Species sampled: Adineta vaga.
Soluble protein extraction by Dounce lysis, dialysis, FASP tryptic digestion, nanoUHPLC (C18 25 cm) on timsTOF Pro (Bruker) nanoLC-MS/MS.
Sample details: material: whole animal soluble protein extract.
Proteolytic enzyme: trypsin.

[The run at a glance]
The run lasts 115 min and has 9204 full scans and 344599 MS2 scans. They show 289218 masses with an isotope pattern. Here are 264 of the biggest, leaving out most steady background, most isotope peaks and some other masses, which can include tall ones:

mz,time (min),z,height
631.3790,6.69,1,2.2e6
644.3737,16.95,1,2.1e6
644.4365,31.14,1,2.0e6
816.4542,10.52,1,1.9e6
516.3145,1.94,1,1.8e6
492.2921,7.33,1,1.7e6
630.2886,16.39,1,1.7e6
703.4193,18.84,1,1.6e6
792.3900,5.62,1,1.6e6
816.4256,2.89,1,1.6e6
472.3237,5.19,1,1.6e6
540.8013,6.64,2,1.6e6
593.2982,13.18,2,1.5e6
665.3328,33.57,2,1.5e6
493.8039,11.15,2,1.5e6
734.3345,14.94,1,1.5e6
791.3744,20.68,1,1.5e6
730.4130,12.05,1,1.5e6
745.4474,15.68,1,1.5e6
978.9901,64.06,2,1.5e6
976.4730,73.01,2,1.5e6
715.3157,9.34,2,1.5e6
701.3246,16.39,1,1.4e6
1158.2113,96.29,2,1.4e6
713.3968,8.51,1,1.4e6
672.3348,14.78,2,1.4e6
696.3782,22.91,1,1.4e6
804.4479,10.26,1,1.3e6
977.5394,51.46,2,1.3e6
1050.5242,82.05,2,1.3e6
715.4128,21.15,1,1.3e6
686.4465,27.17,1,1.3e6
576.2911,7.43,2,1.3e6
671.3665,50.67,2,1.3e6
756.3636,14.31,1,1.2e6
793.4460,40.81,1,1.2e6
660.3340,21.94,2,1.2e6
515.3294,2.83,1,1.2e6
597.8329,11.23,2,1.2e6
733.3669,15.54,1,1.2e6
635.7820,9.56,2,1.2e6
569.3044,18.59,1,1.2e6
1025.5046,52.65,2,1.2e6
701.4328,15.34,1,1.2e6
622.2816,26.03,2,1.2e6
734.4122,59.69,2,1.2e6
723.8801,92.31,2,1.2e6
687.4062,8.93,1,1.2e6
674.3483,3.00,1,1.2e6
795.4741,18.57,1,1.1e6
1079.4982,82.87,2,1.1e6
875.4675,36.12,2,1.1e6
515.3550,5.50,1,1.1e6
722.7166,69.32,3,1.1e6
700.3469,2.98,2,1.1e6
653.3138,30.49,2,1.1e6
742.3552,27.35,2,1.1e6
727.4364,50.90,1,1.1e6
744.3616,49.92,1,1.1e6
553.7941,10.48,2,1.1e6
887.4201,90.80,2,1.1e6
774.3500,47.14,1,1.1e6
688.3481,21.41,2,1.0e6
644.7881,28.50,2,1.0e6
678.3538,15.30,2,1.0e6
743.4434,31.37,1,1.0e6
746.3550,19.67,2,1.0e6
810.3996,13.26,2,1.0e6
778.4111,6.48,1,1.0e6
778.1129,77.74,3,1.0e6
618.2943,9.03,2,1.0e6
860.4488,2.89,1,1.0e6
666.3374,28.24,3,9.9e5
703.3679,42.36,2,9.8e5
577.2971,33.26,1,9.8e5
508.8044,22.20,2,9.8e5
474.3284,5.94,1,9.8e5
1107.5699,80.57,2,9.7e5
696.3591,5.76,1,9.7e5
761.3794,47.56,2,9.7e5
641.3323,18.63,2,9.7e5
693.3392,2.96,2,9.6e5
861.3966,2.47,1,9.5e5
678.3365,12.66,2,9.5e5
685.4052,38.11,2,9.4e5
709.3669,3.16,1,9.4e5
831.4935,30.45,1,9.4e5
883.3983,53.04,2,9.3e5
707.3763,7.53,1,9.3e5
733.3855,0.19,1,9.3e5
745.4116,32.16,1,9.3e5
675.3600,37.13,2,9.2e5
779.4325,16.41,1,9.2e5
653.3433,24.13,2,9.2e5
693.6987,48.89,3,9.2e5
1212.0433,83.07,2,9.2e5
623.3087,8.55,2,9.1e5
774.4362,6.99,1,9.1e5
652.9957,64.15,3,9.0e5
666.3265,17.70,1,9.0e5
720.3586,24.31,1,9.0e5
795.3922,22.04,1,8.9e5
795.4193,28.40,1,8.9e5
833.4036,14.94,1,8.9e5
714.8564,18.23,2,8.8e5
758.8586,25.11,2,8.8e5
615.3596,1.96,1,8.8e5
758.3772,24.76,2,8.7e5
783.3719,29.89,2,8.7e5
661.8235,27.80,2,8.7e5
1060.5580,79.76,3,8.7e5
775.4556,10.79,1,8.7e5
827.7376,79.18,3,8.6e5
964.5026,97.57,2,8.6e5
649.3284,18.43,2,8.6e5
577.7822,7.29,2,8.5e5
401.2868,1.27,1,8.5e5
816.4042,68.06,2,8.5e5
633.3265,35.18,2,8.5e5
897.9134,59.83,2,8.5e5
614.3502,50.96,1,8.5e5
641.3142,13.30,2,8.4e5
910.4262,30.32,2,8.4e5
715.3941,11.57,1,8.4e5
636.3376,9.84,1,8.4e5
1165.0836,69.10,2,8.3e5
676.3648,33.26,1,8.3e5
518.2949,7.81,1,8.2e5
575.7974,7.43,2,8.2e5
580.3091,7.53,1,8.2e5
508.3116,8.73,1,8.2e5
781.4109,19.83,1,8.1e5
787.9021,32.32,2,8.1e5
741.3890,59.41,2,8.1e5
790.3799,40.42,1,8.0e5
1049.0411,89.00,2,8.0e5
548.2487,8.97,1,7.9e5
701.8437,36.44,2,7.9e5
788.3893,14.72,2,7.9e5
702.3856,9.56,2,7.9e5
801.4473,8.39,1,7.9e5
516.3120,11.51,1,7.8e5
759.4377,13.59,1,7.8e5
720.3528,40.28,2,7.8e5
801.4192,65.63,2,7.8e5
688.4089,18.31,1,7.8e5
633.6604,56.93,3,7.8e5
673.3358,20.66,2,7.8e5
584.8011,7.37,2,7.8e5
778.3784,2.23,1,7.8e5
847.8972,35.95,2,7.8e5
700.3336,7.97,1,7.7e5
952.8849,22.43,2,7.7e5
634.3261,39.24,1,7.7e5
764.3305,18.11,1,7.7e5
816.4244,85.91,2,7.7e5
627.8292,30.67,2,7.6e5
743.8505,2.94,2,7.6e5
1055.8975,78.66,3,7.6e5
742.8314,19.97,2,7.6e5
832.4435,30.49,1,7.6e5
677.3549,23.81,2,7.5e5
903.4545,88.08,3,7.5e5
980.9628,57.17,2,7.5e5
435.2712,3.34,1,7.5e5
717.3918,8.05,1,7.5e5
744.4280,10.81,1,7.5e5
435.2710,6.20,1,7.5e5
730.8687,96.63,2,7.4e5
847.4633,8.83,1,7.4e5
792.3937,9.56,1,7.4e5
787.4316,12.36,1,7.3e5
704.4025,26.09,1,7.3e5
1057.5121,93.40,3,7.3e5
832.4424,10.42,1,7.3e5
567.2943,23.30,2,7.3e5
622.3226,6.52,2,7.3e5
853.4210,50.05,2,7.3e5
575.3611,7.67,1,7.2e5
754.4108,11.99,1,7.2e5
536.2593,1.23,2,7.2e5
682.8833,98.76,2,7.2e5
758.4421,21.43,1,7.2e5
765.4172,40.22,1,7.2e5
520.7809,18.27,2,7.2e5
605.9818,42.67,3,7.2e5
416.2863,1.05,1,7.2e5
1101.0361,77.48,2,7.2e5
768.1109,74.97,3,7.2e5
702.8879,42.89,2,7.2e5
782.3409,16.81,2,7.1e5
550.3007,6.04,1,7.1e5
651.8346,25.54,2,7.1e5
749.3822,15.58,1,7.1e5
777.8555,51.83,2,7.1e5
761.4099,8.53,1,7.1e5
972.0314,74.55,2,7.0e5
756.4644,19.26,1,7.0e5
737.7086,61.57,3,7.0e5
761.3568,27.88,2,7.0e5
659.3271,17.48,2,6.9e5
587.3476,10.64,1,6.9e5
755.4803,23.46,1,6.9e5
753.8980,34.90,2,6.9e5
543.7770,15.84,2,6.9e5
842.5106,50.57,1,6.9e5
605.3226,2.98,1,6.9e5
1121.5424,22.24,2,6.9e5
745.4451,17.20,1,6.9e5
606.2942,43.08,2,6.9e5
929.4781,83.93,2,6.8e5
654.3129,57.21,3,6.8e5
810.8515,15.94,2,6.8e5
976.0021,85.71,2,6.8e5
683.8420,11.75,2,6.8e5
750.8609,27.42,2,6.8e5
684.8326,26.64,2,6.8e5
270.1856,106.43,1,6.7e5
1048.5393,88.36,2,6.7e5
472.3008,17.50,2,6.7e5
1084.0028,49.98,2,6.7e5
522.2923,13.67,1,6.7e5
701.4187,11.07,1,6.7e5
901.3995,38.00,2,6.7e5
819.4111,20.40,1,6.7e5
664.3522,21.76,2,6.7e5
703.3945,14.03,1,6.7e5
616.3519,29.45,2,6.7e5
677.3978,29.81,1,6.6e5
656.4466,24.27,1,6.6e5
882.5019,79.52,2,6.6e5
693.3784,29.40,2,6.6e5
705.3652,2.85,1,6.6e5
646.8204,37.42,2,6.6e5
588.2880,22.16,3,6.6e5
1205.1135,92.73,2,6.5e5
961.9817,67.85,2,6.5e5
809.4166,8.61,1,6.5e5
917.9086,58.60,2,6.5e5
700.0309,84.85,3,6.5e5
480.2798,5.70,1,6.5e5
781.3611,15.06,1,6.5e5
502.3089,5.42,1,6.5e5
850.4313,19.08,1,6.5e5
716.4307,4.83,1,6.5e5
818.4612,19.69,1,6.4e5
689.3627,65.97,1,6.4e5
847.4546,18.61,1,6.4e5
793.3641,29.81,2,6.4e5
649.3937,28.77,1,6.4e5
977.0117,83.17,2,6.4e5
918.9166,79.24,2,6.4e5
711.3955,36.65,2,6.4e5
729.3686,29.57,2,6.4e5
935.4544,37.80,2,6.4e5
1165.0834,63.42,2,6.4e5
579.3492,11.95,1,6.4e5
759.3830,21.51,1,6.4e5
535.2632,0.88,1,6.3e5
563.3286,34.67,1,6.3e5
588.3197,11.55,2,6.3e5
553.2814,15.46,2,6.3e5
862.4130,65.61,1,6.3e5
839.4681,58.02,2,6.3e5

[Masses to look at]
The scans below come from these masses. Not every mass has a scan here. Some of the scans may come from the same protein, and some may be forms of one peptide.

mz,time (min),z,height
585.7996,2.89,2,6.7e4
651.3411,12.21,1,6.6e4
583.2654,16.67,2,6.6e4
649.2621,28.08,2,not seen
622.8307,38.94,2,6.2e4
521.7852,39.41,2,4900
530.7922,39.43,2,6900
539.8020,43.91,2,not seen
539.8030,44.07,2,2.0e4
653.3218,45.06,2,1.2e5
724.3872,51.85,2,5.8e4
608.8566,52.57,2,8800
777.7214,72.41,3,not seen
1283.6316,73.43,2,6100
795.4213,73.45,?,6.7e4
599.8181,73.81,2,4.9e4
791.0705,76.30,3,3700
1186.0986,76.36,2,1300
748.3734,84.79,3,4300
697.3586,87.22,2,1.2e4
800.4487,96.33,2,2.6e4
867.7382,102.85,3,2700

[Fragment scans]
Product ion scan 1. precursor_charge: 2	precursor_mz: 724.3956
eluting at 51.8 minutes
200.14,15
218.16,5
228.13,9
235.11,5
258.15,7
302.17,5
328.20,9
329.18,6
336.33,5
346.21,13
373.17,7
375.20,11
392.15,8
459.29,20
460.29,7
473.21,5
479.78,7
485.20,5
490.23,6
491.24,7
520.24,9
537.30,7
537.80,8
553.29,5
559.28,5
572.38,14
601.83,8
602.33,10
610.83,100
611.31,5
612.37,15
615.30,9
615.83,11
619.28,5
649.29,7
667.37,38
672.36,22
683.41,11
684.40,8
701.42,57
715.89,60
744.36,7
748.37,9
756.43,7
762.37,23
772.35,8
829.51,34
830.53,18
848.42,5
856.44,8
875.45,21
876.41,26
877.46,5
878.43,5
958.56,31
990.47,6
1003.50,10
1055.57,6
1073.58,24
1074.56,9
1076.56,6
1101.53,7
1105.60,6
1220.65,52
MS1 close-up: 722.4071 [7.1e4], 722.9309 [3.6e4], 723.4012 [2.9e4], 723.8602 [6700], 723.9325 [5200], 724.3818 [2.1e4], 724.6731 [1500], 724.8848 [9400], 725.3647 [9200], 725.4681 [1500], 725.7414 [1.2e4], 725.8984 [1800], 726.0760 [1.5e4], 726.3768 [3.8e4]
Best match: NIFDEKEILQAK (99%)
Assigned peaks:
mz,ion
200.14,a2
228.13,b2
258.15,int. EK
328.20,y3-H2O
329.18,y3-NH3
346.21,y3
373.17,int. DEK
375.20,b3
392.15,int. FDE
459.29,y4
473.21,b4-NH3
479.78,y8²⁺
490.23,b4
520.24,int. FDEK
537.30,y9²⁺
537.80,y9²⁺ M+1
572.38,y5
601.83,y10-H2O²⁺
602.33,y10-H2O²⁺ M+1
610.83,y10²⁺
615.83,b10²⁺
619.28,b5
667.37,y11²⁺
683.41,y6-H2O
701.42,y6
715.89,prec-NH3²⁺
829.51,y7
848.42,a7
876.41,b7
958.56,y8
1055.57,y9-H2O
1073.58,y9
1220.65,y10

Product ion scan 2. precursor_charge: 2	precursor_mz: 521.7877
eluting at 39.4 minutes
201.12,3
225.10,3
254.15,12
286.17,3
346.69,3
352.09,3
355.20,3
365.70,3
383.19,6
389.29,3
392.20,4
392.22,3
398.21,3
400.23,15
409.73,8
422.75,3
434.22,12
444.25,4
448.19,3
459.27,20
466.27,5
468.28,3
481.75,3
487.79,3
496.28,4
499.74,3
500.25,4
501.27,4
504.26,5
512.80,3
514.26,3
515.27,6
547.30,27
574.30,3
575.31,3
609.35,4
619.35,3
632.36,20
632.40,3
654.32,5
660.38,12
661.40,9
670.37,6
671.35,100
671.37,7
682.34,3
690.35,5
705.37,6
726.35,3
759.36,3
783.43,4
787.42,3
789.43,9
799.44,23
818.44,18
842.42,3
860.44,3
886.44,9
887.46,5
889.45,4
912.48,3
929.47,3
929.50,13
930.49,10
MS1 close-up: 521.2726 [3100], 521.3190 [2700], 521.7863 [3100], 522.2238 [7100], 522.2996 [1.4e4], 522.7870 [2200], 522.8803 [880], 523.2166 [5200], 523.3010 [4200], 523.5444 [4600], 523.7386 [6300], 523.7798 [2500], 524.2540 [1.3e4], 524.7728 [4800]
Best match: LAS(-h2o)EILMQR (85%); alternatively another sequence or form (15%)
Assigned peaks:
mz,ion
254.15,b3
355.20,a4
383.19,b4
434.22,y3
468.28,a5
496.28,b5
547.30,y4
660.38,y5
789.43,y6
929.50,y8

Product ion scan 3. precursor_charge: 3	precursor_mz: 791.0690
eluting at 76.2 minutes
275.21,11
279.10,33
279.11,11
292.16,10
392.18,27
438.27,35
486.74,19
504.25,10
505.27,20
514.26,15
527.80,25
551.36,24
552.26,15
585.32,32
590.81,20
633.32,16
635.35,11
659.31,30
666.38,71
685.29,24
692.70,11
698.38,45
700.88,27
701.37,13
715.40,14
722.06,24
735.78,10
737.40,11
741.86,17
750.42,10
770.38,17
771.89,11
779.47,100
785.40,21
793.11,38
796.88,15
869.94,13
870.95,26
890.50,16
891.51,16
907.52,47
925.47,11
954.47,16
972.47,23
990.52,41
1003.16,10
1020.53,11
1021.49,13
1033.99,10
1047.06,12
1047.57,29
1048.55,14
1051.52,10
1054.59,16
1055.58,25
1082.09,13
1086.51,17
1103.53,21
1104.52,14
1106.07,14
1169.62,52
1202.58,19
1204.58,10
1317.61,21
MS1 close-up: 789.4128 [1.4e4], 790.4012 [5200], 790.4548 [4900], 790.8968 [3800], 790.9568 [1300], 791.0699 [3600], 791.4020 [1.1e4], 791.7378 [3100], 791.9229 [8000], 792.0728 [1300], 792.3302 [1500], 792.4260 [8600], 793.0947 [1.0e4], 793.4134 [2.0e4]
Best match: YDLLQHTTMVDFQLDIYKK (99%)
Assigned peaks:
mz,ion
279.10,b2
392.18,b3
438.27,y3
486.74,b8²⁺
504.25,int. DFQL
505.27,b4
527.80,y8²⁺
551.36,y4
552.26,b9²⁺
585.32,y9²⁺
633.32,b5
659.31,b11²⁺
666.38,y5
698.38,y17³⁺
770.38,b6
779.47,y6
785.40,prec-NH3³⁺
796.88,b13²⁺
869.94,y14²⁺
890.50,y7-NH3
891.51,y7-NH3 M+1
907.52,y7
925.47,y15-NH3²⁺
954.47,b8-H2O
972.47,b8
990.52,y16²⁺
1047.06,y17²⁺
1054.59,y8
1103.53,b9
1169.62,y9
1202.58,b10
1317.61,b11

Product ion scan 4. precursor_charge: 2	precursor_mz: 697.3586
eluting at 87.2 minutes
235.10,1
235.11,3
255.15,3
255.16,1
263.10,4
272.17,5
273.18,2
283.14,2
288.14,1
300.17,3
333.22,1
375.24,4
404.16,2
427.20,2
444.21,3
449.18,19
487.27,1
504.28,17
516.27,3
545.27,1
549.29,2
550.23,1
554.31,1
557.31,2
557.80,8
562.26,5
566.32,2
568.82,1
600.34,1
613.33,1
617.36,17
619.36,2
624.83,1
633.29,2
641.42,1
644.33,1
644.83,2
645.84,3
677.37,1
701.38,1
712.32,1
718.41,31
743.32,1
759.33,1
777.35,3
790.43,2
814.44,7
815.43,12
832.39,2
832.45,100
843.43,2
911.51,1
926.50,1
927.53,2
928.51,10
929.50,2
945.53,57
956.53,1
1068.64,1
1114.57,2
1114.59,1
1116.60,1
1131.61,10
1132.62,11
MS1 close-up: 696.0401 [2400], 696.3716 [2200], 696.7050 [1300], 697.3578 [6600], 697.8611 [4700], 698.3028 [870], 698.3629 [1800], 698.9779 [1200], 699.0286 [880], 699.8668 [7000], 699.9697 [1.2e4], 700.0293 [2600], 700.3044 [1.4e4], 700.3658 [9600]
Best match: DFWLNTLESIR (99%)
Assigned peaks:
mz,ion
235.11,a2
263.10,b2
300.17,int. WL
375.24,y3
449.18,b3
504.28,y4
557.31,y9-H2O²⁺
557.80,y9-NH3²⁺
562.26,b4
566.32,y9²⁺
600.34,y5-NH3
617.36,y5
701.38,y6-NH3
718.41,y6
759.33,b6-H2O
777.35,b6
814.44,y7-H2O
815.43,y7-NH3
832.45,y7
927.53,y8-H2O
928.51,y8-NH3
945.53,y8
1114.59,y9-NH3
1131.61,y9
1132.62,y9 M+1

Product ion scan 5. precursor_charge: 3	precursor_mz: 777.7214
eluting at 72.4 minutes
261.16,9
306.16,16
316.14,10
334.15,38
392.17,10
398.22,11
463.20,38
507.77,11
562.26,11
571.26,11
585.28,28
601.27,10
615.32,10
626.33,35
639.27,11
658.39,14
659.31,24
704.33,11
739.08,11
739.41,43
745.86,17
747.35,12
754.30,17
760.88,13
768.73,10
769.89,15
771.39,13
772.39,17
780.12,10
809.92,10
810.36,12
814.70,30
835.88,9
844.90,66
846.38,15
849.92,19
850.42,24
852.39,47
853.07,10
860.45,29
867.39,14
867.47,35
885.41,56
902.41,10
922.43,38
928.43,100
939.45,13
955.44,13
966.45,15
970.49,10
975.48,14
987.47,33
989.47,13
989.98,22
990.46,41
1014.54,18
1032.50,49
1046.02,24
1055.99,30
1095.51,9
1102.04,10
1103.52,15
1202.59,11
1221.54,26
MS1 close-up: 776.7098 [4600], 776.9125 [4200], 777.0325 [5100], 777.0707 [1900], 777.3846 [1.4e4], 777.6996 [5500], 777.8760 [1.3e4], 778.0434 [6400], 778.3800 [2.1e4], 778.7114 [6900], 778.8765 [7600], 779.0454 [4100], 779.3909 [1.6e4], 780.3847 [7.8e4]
Best match: YDLLQHTTMVDFQLDIHNK (99%)
Assigned peaks:
mz,ion
261.16,y2
398.22,y3
507.77,y8²⁺
615.32,b5-H2O
626.33,y5
659.31,b11²⁺
739.41,y6
772.39,y13-H2O²⁺
844.90,b14-NH3²⁺
849.92,y14²⁺
850.42,y14²⁺ M+1
867.47,y7
902.41,b15-NH3²⁺
955.44,b8-NH3
970.49,y16²⁺
1014.54,y8
1103.52,b9
1202.59,b10

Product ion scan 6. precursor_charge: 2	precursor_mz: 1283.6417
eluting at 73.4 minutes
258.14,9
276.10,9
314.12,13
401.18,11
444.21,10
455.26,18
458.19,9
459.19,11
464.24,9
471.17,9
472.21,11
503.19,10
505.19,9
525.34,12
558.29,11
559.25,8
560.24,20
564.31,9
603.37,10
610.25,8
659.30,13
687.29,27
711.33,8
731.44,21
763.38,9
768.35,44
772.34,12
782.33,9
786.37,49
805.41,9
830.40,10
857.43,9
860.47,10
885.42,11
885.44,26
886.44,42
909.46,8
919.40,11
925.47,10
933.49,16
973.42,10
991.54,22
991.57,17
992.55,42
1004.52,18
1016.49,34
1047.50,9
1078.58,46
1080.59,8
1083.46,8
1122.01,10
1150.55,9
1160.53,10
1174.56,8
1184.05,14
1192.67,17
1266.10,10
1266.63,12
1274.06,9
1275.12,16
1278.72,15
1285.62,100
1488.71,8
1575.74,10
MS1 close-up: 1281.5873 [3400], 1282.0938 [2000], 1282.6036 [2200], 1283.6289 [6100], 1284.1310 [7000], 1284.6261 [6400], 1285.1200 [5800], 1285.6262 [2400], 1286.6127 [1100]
Best match: IDSQGGTVVM(ox)GSQVLSPYQTIIEK (90%)
Assigned peaks:
mz,ion
258.14,y2-H2O
444.21,b4
603.37,y5
659.30,b7
731.44,y6
857.43,b9
991.54,y8
1078.58,y9
1275.12,prec-NH3²⁺
1488.71,b15
1575.74,b16

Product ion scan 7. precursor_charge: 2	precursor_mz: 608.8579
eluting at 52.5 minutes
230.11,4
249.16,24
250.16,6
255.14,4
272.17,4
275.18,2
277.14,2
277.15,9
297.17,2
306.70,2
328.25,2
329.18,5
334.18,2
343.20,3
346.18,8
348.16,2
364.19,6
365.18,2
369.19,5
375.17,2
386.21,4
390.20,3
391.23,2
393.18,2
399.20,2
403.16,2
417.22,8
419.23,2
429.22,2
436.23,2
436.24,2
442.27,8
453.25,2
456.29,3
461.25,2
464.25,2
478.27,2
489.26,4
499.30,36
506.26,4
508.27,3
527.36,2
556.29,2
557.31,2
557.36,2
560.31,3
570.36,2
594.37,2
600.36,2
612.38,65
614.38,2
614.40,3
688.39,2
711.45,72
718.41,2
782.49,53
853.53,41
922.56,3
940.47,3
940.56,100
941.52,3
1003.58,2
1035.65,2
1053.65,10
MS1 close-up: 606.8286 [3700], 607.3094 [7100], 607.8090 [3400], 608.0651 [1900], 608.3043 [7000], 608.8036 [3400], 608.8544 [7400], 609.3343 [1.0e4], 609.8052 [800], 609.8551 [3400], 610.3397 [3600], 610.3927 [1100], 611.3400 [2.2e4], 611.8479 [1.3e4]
Best match: YLSAAVIINPR (99%)
Assigned peaks:
mz,ion
230.11,int. SAA
249.16,a2
255.14,y2-NH3
272.17,y2
277.15,b2
329.18,int. SAAV
343.20,int. LSAA
346.18,b3-H2O
364.19,b3
369.19,y3-NH3
386.21,y3
417.22,b4-H2O
499.30,y4
506.26,b5
612.38,y5
711.45,y6
718.41,b7
782.49,y7
853.53,y8
922.56,y9-H2O
940.56,y9
1035.65,y10-H2O
1053.65,y10

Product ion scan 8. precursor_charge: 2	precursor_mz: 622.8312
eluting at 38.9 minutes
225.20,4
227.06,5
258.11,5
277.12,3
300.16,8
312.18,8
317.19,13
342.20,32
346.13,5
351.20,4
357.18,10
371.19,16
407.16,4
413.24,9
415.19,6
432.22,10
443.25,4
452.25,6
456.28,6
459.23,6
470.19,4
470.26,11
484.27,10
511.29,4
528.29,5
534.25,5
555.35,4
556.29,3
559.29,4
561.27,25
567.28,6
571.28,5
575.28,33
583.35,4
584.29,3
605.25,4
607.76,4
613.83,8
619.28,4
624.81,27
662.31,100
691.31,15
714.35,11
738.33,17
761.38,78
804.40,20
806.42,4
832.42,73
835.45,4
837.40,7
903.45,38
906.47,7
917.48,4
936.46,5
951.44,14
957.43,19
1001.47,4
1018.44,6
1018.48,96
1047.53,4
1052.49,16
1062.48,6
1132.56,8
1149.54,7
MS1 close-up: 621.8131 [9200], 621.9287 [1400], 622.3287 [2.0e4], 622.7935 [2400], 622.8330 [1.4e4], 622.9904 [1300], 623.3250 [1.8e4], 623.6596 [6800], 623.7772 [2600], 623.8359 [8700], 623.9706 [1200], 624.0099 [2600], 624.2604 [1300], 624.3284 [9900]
Best match: LLDAAVTEDAAR (99%)
Assigned peaks:
mz,ion
258.11,int. DAA
300.16,int. LDA
317.19,y3
342.20,b3
346.13,int. TED
357.18,int. DAAV
371.19,int. LDAA
413.24,b4
415.19,y4-NH3
432.22,y4
456.28,a5
484.27,b5
555.35,a6
561.27,y5
583.35,b6
613.83,prec-H2O²⁺
662.31,y6
761.38,y7
832.42,y8
903.45,y9
1018.48,y10

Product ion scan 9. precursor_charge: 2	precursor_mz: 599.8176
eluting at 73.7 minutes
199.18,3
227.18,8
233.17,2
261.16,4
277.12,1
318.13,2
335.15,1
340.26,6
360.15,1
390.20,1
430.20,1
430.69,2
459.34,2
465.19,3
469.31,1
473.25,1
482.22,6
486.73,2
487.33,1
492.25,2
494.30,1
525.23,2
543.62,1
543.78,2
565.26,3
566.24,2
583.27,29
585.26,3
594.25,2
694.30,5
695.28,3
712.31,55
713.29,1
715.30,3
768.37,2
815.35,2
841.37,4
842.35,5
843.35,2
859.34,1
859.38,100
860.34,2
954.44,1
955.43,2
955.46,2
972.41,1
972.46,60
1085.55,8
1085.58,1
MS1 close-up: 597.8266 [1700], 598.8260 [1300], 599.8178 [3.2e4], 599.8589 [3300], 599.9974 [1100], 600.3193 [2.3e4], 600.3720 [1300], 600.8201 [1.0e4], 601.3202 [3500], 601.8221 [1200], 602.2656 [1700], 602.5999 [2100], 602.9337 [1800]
Best match: LLIFETFC(cam)R (99%)
Assigned peaks:
mz,ion
199.18,a2
227.18,b2
261.16,int. IF
277.12,int. FE
318.13,y2-NH3
335.15,y2
340.26,b3
390.20,int. IFE
430.20,y6²⁺
465.19,y3-NH3
482.22,y3
486.73,y7²⁺
487.33,b4
525.23,int. FETF
565.26,y4-H2O
566.24,y4-NH3
583.27,y4
694.30,y5-H2O
695.28,y5-NH3
712.31,y5
841.37,y6-H2O
842.35,y6-NH3
859.38,y6
954.44,y7-H2O
955.43,y7-NH3
972.46,y7
1085.55,y8

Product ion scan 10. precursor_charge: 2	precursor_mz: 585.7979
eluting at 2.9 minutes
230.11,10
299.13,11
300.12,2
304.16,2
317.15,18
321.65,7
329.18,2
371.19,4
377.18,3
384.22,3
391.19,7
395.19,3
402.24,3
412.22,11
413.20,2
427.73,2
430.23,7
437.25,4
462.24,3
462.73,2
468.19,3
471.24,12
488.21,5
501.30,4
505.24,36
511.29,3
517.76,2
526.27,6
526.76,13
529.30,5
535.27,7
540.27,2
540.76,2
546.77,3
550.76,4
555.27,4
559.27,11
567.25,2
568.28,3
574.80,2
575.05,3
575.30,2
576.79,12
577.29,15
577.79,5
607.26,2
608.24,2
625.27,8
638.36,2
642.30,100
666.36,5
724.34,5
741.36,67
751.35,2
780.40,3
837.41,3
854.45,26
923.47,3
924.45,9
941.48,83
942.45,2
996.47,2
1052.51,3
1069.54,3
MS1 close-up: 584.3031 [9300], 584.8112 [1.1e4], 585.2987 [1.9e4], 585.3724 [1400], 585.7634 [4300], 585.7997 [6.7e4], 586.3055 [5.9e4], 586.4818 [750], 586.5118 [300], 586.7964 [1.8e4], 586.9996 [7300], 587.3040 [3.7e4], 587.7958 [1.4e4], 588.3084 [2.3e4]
Best match: TQSLVHNSER (99%)
Assigned peaks:
mz,ion
230.11,b2
299.13,b3-H2O
300.12,b3-NH3
304.16,y2
317.15,b3
321.65,y5²⁺
329.18,int. QSL
371.19,y6²⁺
391.19,y3
402.24,a4
412.22,b4-H2O
413.20,b4-NH3
427.73,y7²⁺
430.23,b4
437.25,int. SLVH
462.24,y8-H2O²⁺
462.73,y8-NH3²⁺
468.19,int. HNSE
471.24,y8²⁺
488.21,y4-NH3
501.30,a5
505.24,y4
511.29,b5-H2O
526.27,y9-H2O²⁺
526.76,y9-NH3²⁺
529.30,b5
535.27,y9²⁺
576.79,prec-H2O²⁺
577.29,prec-H2O²⁺ M+1
625.27,y5-NH3
638.36,a6
642.30,y5
666.36,b6
724.34,y6-NH3
741.36,y6
780.40,b7
837.41,y7-NH3
854.45,y7
923.47,y8-H2O
924.45,y8-NH3
941.48,y8
996.47,b9
1052.51,y9-NH3
1069.54,y9

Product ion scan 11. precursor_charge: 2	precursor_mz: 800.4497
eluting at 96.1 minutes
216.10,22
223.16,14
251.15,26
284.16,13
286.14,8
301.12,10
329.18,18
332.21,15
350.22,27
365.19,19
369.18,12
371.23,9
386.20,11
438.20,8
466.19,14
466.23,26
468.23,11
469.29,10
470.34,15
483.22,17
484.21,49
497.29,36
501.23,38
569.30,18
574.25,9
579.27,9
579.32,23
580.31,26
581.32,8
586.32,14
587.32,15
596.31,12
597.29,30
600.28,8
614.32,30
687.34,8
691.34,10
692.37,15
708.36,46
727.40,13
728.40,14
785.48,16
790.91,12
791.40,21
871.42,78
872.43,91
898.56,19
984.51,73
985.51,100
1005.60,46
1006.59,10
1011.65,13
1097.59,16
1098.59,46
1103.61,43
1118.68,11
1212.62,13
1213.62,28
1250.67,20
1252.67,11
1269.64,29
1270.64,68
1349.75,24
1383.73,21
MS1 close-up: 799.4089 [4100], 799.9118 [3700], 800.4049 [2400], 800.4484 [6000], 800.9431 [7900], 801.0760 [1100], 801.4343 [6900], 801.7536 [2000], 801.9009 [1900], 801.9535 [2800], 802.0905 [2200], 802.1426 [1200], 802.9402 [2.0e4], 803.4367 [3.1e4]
Best match: HLVFPLLEFLTDR (90%)
Assigned peaks:
mz,ion
223.16,a2
251.15,b2
332.21,b3-H2O
350.22,b3
469.29,a4
497.29,b4
1103.61,y9
1250.67,y10
1349.75,y11

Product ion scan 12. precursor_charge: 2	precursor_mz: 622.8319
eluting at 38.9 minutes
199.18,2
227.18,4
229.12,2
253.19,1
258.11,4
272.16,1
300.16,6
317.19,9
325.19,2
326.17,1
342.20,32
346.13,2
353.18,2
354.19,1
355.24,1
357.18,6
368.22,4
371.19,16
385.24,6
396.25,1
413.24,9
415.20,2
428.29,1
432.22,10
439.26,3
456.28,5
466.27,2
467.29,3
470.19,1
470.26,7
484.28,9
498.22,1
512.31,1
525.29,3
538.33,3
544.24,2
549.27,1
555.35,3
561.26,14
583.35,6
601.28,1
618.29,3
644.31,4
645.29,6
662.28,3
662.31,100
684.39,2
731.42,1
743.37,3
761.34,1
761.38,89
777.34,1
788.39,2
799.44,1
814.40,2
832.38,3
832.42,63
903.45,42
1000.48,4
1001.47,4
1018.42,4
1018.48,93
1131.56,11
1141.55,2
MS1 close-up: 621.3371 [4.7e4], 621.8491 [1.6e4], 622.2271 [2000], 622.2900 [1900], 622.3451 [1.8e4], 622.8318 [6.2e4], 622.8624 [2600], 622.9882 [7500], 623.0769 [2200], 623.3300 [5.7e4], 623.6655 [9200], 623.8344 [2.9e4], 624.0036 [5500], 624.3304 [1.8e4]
Same precursor as scan 8 and at about the same time. Recurring here: that scan's y3, y4, y5, y6, y7, y8, y9 and y10.
Best match: LLDAAVTEDAAR (99%)
Assigned peaks:
mz,ion
199.18,a2
227.18,b2
229.12,int. LD
258.11,int. DAA
272.16,int. AVT
300.16,int. LDA
317.19,y3
342.20,b3
346.13,int. TED
357.18,int. DAAV
371.19,int. LDAA
385.24,a4
413.24,b4
432.22,y4
456.28,a5
466.27,b5-H2O
484.28,b5
544.24,y5-NH3
555.35,a6
561.26,y5
583.35,b6
644.31,y6-H2O
645.29,y6-NH3
662.31,y6
684.39,b7
743.37,y7-H2O
761.38,y7
814.40,y8-H2O
832.42,y8
903.45,y9
1018.48,y10
1131.56,y11

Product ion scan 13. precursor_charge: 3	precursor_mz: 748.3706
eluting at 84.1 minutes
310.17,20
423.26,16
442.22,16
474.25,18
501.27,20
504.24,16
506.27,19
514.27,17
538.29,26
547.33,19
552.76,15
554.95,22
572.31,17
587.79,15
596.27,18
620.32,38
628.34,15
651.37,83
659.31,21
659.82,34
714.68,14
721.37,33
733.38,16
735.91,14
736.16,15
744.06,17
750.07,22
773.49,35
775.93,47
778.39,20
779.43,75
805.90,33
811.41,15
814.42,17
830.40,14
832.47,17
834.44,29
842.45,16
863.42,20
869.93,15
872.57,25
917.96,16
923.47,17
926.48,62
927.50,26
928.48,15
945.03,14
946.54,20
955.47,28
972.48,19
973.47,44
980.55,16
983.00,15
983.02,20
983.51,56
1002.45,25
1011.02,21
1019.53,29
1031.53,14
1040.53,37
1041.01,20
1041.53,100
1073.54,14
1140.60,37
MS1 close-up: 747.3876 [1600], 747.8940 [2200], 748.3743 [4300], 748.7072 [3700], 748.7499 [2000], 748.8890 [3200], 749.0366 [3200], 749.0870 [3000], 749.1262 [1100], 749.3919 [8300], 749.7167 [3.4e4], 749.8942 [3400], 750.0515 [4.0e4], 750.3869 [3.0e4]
Relative to scan 3, this peptide measures about 128.10 Da lighter. Recurring here: that scan's b8 and b11²⁺. Shifted by that mass: scan 3's y3 to 310.17 (y2 here), y4 to 423.26 (y3 here), y5 to 538.29 (y4 here), y6 to 651.37 (y5 here), y7 to 779.43 (y6 here).
Best match: YDLLQHTTMVDFQLDIYK (99%)
Assigned peaks:
mz,ion
310.17,y2
423.26,y3
504.24,int. DFQL
538.29,y4
651.37,y5
659.31,b11²⁺
779.43,y6
805.90,y13²⁺
869.93,y14²⁺
917.96,y15-NH3²⁺
926.48,y7
972.48,b8
983.02,y16²⁺
1031.53,y17-H2O²⁺
1040.53,y17²⁺
1041.53,y8
1140.60,y9

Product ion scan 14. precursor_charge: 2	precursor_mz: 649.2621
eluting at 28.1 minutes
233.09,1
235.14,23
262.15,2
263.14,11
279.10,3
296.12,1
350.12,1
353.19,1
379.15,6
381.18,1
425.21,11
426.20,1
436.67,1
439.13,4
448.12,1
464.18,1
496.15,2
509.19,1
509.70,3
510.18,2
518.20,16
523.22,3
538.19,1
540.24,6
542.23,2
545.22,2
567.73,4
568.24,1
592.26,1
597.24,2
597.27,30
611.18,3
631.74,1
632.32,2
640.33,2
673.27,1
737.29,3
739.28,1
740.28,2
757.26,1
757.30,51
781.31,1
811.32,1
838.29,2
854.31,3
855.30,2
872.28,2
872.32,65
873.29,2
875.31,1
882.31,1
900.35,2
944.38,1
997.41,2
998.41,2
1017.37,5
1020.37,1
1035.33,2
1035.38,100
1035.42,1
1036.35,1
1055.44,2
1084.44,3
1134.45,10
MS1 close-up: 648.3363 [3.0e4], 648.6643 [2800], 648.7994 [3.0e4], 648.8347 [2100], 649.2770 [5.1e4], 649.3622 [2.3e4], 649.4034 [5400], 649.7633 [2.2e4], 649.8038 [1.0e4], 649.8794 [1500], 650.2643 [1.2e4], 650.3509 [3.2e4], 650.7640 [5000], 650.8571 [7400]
Best match: YVYDC(cam)GDYSR (99%)
Assigned peaks:
mz,ion
235.14,a2
262.15,y2
263.14,b2
279.10,int. YD
379.15,y6²⁺
425.21,y3
426.20,b3
436.67,y7²⁺
439.13,int. YDC(cam)
448.12,int. DC(cam)GD
496.15,int. YDC(cam)G
509.19,y8-H2O²⁺
518.20,y8²⁺
523.22,b4-H2O
538.19,int. VYDC(cam)
540.24,y4
567.73,y9²⁺
597.27,y5
739.28,y6-H2O
740.28,b6-H2O
757.30,y6
854.31,y7-H2O
855.30,b7-H2O
872.32,y7
1017.37,y8-H2O
1035.38,y8
1134.45,y9
Looks chimeric with: VISPYSAEDC(cam)R/2 at m/z 648.80, with y6 737.29, y7 900.35, y8 997.41, y9 1084.44

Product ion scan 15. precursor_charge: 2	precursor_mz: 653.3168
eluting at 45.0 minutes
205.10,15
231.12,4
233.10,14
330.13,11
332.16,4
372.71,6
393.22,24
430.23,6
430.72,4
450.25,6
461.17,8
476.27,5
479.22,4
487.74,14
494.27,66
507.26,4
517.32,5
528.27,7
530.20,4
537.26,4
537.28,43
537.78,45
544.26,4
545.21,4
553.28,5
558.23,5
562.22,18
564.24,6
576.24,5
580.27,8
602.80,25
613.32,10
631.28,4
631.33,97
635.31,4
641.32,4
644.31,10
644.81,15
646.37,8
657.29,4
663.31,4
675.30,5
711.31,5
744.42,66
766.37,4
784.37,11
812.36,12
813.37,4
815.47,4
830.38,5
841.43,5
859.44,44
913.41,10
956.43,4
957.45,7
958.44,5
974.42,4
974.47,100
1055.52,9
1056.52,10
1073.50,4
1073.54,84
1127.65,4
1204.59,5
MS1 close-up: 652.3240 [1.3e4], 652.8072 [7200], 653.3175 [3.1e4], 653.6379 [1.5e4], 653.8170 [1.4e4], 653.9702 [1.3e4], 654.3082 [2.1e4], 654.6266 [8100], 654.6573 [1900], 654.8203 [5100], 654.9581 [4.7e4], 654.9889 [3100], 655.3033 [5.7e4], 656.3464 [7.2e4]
Best match: no peptide assigned

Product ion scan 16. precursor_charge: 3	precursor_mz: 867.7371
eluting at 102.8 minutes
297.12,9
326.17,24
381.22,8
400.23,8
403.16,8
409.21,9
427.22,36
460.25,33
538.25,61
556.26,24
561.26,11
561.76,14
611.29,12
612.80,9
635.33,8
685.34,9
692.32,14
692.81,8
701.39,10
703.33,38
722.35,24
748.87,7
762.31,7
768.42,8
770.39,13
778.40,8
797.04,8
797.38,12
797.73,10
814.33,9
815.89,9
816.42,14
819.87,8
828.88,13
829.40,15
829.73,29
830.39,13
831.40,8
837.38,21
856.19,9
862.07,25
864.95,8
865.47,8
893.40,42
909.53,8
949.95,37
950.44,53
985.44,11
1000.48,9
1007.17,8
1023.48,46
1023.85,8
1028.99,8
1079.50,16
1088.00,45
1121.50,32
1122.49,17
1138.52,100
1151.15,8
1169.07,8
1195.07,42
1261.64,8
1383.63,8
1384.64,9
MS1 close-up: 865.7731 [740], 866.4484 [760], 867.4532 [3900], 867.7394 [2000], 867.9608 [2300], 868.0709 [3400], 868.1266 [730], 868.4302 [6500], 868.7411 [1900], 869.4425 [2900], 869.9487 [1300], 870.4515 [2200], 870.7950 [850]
Best match: DPITEFLEC(cam)LYVHFDFDNAQK (99%)
Assigned peaks:
mz,ion
326.17,b3
403.16,int. LEC(cam)
409.21,b4-H2O
427.22,b4
460.25,y4
538.25,b5-H2O
556.26,b5
692.32,y11²⁺
701.39,int. PITEFL
703.33,b6
722.35,y6
748.87,y12²⁺
816.42,b7
819.87,y13-H2O²⁺
828.88,y13²⁺
829.40,y20³⁺
829.73,y20³⁺ M+1
837.38,y7
862.07,prec-NH3³⁺
893.40,y14²⁺
949.95,y15²⁺
1023.48,y16²⁺
1079.50,y17-NH3²⁺
1088.00,y17²⁺
1121.50,y9
1138.52,y18²⁺
1195.07,y19²⁺
1383.63,y11
1384.64,y11 M+1

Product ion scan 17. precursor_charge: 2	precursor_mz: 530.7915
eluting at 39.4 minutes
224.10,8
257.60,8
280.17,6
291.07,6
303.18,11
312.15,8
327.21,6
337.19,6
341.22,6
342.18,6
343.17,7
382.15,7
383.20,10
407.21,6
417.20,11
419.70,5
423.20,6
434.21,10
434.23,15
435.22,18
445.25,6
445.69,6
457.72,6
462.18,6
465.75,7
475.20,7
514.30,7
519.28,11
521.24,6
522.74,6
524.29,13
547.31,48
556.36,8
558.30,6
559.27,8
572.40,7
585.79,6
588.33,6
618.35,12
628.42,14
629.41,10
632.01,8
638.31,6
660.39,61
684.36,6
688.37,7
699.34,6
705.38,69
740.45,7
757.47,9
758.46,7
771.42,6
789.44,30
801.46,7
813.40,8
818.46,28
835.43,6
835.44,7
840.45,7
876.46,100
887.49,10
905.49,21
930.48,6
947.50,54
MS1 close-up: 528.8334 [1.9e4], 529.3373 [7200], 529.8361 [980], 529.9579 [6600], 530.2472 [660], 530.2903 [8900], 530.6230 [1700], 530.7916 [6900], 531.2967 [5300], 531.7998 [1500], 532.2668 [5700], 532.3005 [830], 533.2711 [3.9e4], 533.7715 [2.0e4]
Relative to scan 2, this peptide measures about 18.01 Da heavier. Shared peaks include scan 2's y3, y4, y5 and y6. Shifted by that mass: that scan's b5 to 514.30, y8 to 947.50.
Best match: LASEILMQR (98%)
Assigned peaks:
mz,ion
303.18,y2
383.20,b4-H2O
417.20,y3-NH3
434.21,y3
514.30,b5
547.31,y4
660.39,y5
771.42,y6-H2O
789.44,y6
876.46,y7
930.48,y8-NH3
947.50,y8

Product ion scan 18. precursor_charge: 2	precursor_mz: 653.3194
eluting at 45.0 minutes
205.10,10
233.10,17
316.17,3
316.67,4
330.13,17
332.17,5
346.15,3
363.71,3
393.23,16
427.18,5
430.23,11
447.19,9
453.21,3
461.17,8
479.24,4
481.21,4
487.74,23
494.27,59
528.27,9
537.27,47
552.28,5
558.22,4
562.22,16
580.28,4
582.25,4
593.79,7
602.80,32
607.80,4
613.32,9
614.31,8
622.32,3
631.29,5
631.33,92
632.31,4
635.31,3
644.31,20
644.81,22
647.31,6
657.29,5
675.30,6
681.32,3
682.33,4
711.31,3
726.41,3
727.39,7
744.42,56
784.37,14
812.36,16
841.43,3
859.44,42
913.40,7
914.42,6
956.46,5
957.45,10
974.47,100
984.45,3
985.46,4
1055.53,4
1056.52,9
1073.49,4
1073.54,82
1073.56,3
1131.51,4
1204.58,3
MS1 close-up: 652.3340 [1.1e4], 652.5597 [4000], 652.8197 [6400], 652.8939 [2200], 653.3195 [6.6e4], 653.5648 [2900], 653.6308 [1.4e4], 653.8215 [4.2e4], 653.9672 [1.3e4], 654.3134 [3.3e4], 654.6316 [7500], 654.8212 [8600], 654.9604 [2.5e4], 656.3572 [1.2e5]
Best match: not identified

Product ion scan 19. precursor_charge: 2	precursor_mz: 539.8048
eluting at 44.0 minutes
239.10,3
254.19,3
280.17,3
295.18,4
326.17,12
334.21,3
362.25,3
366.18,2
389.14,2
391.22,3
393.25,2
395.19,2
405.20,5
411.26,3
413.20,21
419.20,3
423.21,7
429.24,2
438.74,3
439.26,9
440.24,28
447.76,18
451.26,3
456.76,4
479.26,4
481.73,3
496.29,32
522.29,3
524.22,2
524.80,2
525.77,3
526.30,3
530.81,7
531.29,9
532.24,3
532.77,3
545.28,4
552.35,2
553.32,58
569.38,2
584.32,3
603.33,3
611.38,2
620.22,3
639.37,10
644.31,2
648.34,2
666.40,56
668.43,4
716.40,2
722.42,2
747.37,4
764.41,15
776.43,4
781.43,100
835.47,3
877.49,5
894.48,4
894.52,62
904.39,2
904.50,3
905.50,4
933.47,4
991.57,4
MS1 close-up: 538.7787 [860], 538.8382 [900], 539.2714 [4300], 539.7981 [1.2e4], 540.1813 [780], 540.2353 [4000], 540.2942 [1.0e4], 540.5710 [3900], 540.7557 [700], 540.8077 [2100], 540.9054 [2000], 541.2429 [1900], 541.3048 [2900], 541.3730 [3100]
Best match: SPLDLLHQR (65%); alternatively SPIDLLHQR (35%)
I/L variants: identical fragment masses.
Assigned peaks (first sequence):
mz,ion
280.17,b3-H2O
326.17,int. PLD
391.22,y6²⁺
395.19,b4-H2O
413.20,b4
423.21,y3-NH3
439.26,int. PLDL
440.24,y3
447.76,y7²⁺
479.26,int. DLLH
496.29,y8²⁺
530.81,prec-H2O²⁺
531.29,prec-NH3²⁺
553.32,y4
639.37,b6
666.40,y5
764.41,y6-NH3
776.43,b7
781.43,y6
877.49,y7-NH3
894.52,y7
904.50,b8
991.57,y8

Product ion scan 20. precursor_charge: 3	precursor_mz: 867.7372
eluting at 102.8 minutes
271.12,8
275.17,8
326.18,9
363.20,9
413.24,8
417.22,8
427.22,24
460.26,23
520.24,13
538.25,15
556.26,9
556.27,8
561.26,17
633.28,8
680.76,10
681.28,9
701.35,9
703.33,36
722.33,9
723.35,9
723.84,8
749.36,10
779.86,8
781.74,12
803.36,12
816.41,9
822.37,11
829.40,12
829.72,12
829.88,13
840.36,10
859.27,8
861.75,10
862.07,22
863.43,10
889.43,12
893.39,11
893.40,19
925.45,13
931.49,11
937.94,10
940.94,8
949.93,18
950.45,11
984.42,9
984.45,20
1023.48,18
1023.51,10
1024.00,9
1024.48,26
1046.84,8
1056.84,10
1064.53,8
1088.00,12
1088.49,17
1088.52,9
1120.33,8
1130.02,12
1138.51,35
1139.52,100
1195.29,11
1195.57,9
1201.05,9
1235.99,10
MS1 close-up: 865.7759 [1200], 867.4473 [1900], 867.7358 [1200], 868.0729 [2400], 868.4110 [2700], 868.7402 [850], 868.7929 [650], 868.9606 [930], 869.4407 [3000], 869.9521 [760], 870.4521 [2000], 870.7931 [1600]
The same precursor as scan 16 and at about the same time. Shared peaks include that scan's b6, b7, y4, y14²⁺, y15²⁺, y16²⁺, y17²⁺ and y18²⁺.
Best match: DPITEFLEC(cam)LYVHFDFDNAQK (90%)
Assigned peaks:
mz,ion
275.17,y2
427.22,b4
460.26,y4
538.25,b5-H2O
556.26,b5
561.26,y9²⁺
703.33,b6
816.41,b7
861.75,prec-H2O³⁺
862.07,prec-NH3³⁺
893.40,y14²⁺
940.94,y15-H2O²⁺
949.93,y15²⁺
984.45,y8
1023.48,y16²⁺
1088.00,y17²⁺
1088.49,y17²⁺ M+1
1130.02,y18-NH3²⁺
1138.51,y18²⁺

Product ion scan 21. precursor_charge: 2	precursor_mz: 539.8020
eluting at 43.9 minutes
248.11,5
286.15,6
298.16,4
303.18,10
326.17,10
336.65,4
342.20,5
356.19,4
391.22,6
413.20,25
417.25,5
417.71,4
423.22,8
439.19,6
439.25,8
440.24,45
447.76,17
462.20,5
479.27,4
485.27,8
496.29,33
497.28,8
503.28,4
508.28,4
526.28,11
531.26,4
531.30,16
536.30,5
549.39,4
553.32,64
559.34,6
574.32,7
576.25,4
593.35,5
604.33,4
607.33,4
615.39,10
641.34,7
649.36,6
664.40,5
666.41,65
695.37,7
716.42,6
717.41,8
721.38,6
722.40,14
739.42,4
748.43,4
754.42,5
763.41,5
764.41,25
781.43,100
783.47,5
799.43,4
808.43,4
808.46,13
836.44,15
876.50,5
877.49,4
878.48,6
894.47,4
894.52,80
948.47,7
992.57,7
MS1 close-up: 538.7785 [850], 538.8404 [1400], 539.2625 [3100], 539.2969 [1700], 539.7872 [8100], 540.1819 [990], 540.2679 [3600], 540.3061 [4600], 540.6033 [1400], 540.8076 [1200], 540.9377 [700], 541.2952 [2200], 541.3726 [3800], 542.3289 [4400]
Best match: SPLDLLHQR (65%); alternatively SPIDLLHQR (35%)
I/L variants: identical fragment masses.
Assigned peaks (first sequence):
mz,ion
286.15,y2-NH3
303.18,y2
326.17,int. PLD
342.20,int. LDL
391.22,y6²⁺
413.20,b4
423.22,y3-NH3
439.25,y7-NH3²⁺
440.24,y3
447.76,y7²⁺
496.29,y8²⁺
508.28,b5-H2O
526.28,b5
531.30,prec-NH3²⁺
536.30,y4-NH3
553.32,y4
666.41,y5
763.41,y6-H2O
764.41,y6-NH3
781.43,y6
876.50,y7-H2O
877.49,y7-NH3
894.52,y7

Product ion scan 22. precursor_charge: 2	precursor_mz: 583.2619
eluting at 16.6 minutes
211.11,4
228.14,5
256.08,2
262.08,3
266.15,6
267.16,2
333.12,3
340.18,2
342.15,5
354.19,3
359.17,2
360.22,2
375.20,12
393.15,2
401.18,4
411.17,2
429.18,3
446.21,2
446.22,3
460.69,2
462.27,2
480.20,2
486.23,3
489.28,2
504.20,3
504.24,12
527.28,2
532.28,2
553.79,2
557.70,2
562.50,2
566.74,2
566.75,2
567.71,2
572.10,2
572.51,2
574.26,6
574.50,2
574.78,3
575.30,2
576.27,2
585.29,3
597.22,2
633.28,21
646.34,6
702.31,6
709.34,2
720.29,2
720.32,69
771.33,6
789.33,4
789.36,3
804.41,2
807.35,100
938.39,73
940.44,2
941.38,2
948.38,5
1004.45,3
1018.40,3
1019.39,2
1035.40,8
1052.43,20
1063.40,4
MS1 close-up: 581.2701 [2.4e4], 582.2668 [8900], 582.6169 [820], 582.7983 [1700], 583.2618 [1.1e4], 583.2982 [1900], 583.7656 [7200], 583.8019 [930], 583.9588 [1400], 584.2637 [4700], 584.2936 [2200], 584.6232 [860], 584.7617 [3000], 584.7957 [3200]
Best match: LNMSSEEAER (99%)
Assigned peaks:
mz,ion
211.11,b2-NH3
228.14,b2
333.12,int. NMS
342.15,b3-NH3
359.17,b3
375.20,y3
429.18,b4-NH3
446.21,b4
460.69,y8-H2O²⁺
486.23,y4-H2O
504.24,y4
574.26,prec-H2O²⁺
633.28,y5
702.31,y6-H2O
720.32,y6
789.33,y7-H2O
807.35,y7
938.39,y8
1035.40,y9-NH3
1052.43,y9

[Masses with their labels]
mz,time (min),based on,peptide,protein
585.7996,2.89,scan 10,TQSLVHNSER,Eukaryotic translation initiation factor 3 subunit E (A0A814RES4)
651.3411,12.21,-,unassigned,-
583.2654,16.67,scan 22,LNMSSEEAER,Eukaryotic translation initiation factor 3 subunit E (A0A814RES4)
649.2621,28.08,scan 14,YVYDC(cam)GDYSR,Eukaryotic translation initiation factor 3 subunit E (A0A814RES4)
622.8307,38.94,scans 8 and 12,LLDAAVTEDAAR,Eukaryotic translation initiation factor 3 subunit E (A0A814RES4)
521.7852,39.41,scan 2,LAS(-h2o)EILMQR,Eukaryotic translation initiation factor 3 subunit E (A0A814RES4)
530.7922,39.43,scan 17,LASEILMQR,Eukaryotic translation initiation factor 3 subunit E (A0A814RES4)
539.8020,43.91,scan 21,SPLDLLHQR (I or L uncertain),Eukaryotic translation initiation factor 3 subunit E (A0A814RES4)
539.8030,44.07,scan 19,SPLDLLHQR (I or L uncertain),Eukaryotic translation initiation factor 3 subunit E (A0A814RES4)
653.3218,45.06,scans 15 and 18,unassigned,-
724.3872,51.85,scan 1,NIFDEKEILQAK,Eukaryotic translation initiation factor 3 subunit E (A0A814RES4)
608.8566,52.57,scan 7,YLSAAVIINPR,Eukaryotic translation initiation factor 3 subunit E (A0A814RES4)
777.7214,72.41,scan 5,YDLLQHTTMVDFQLDIHNK,a variant or close relative of Eukaryotic translation initiation factor 3 subunit E (A0A814RES4)
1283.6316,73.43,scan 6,IDSQGGTVVM(ox)GSQVLSPYQTIIEK,a variant or close relative of Eukaryotic translation initiation factor 3 subunit E (A0A814RES4)
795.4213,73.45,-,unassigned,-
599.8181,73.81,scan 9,LLIFETFC(cam)R,Eukaryotic translation initiation factor 3 subunit E (A0A814RES4)
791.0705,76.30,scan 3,YDLLQHTTMVDFQLDIYKK,Eukaryotic translation initiation factor 3 subunit E (A0A814RES4)
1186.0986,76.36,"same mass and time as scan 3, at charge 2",YDLLQHTTMVDFQLDIYKK,Eukaryotic translation initiation factor 3 subunit E (A0A814RES4)
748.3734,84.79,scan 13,YDLLQHTTMVDFQLDIYK,Eukaryotic translation initiation factor 3 subunit E (A0A814RES4)
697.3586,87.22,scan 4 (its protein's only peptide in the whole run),DFWLNTLESIR,Uncharacterized protein (A0A814M041) (rests on one peptide)
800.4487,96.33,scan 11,HLVFPLLEFLTDR,Eukaryotic translation initiation factor 3 subunit E (A0A814RES4)
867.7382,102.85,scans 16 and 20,DPITEFLEC(cam)LYVHFDFDNAQK,Eukaryotic translation initiation factor 3 subunit E (A0A814RES4)

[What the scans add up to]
- Scans 1, 2, 3, 5, 6, 7, 8, 9, 10, 11, 12, 13, 14, 16, 17, 19, 20, 21 and 22: 15 peptides of Eukaryotic translation initiation factor 3 subunit E (EDS130_LOCUS21595, A0A814RES4, Adineta ricciae) or of its close relatives.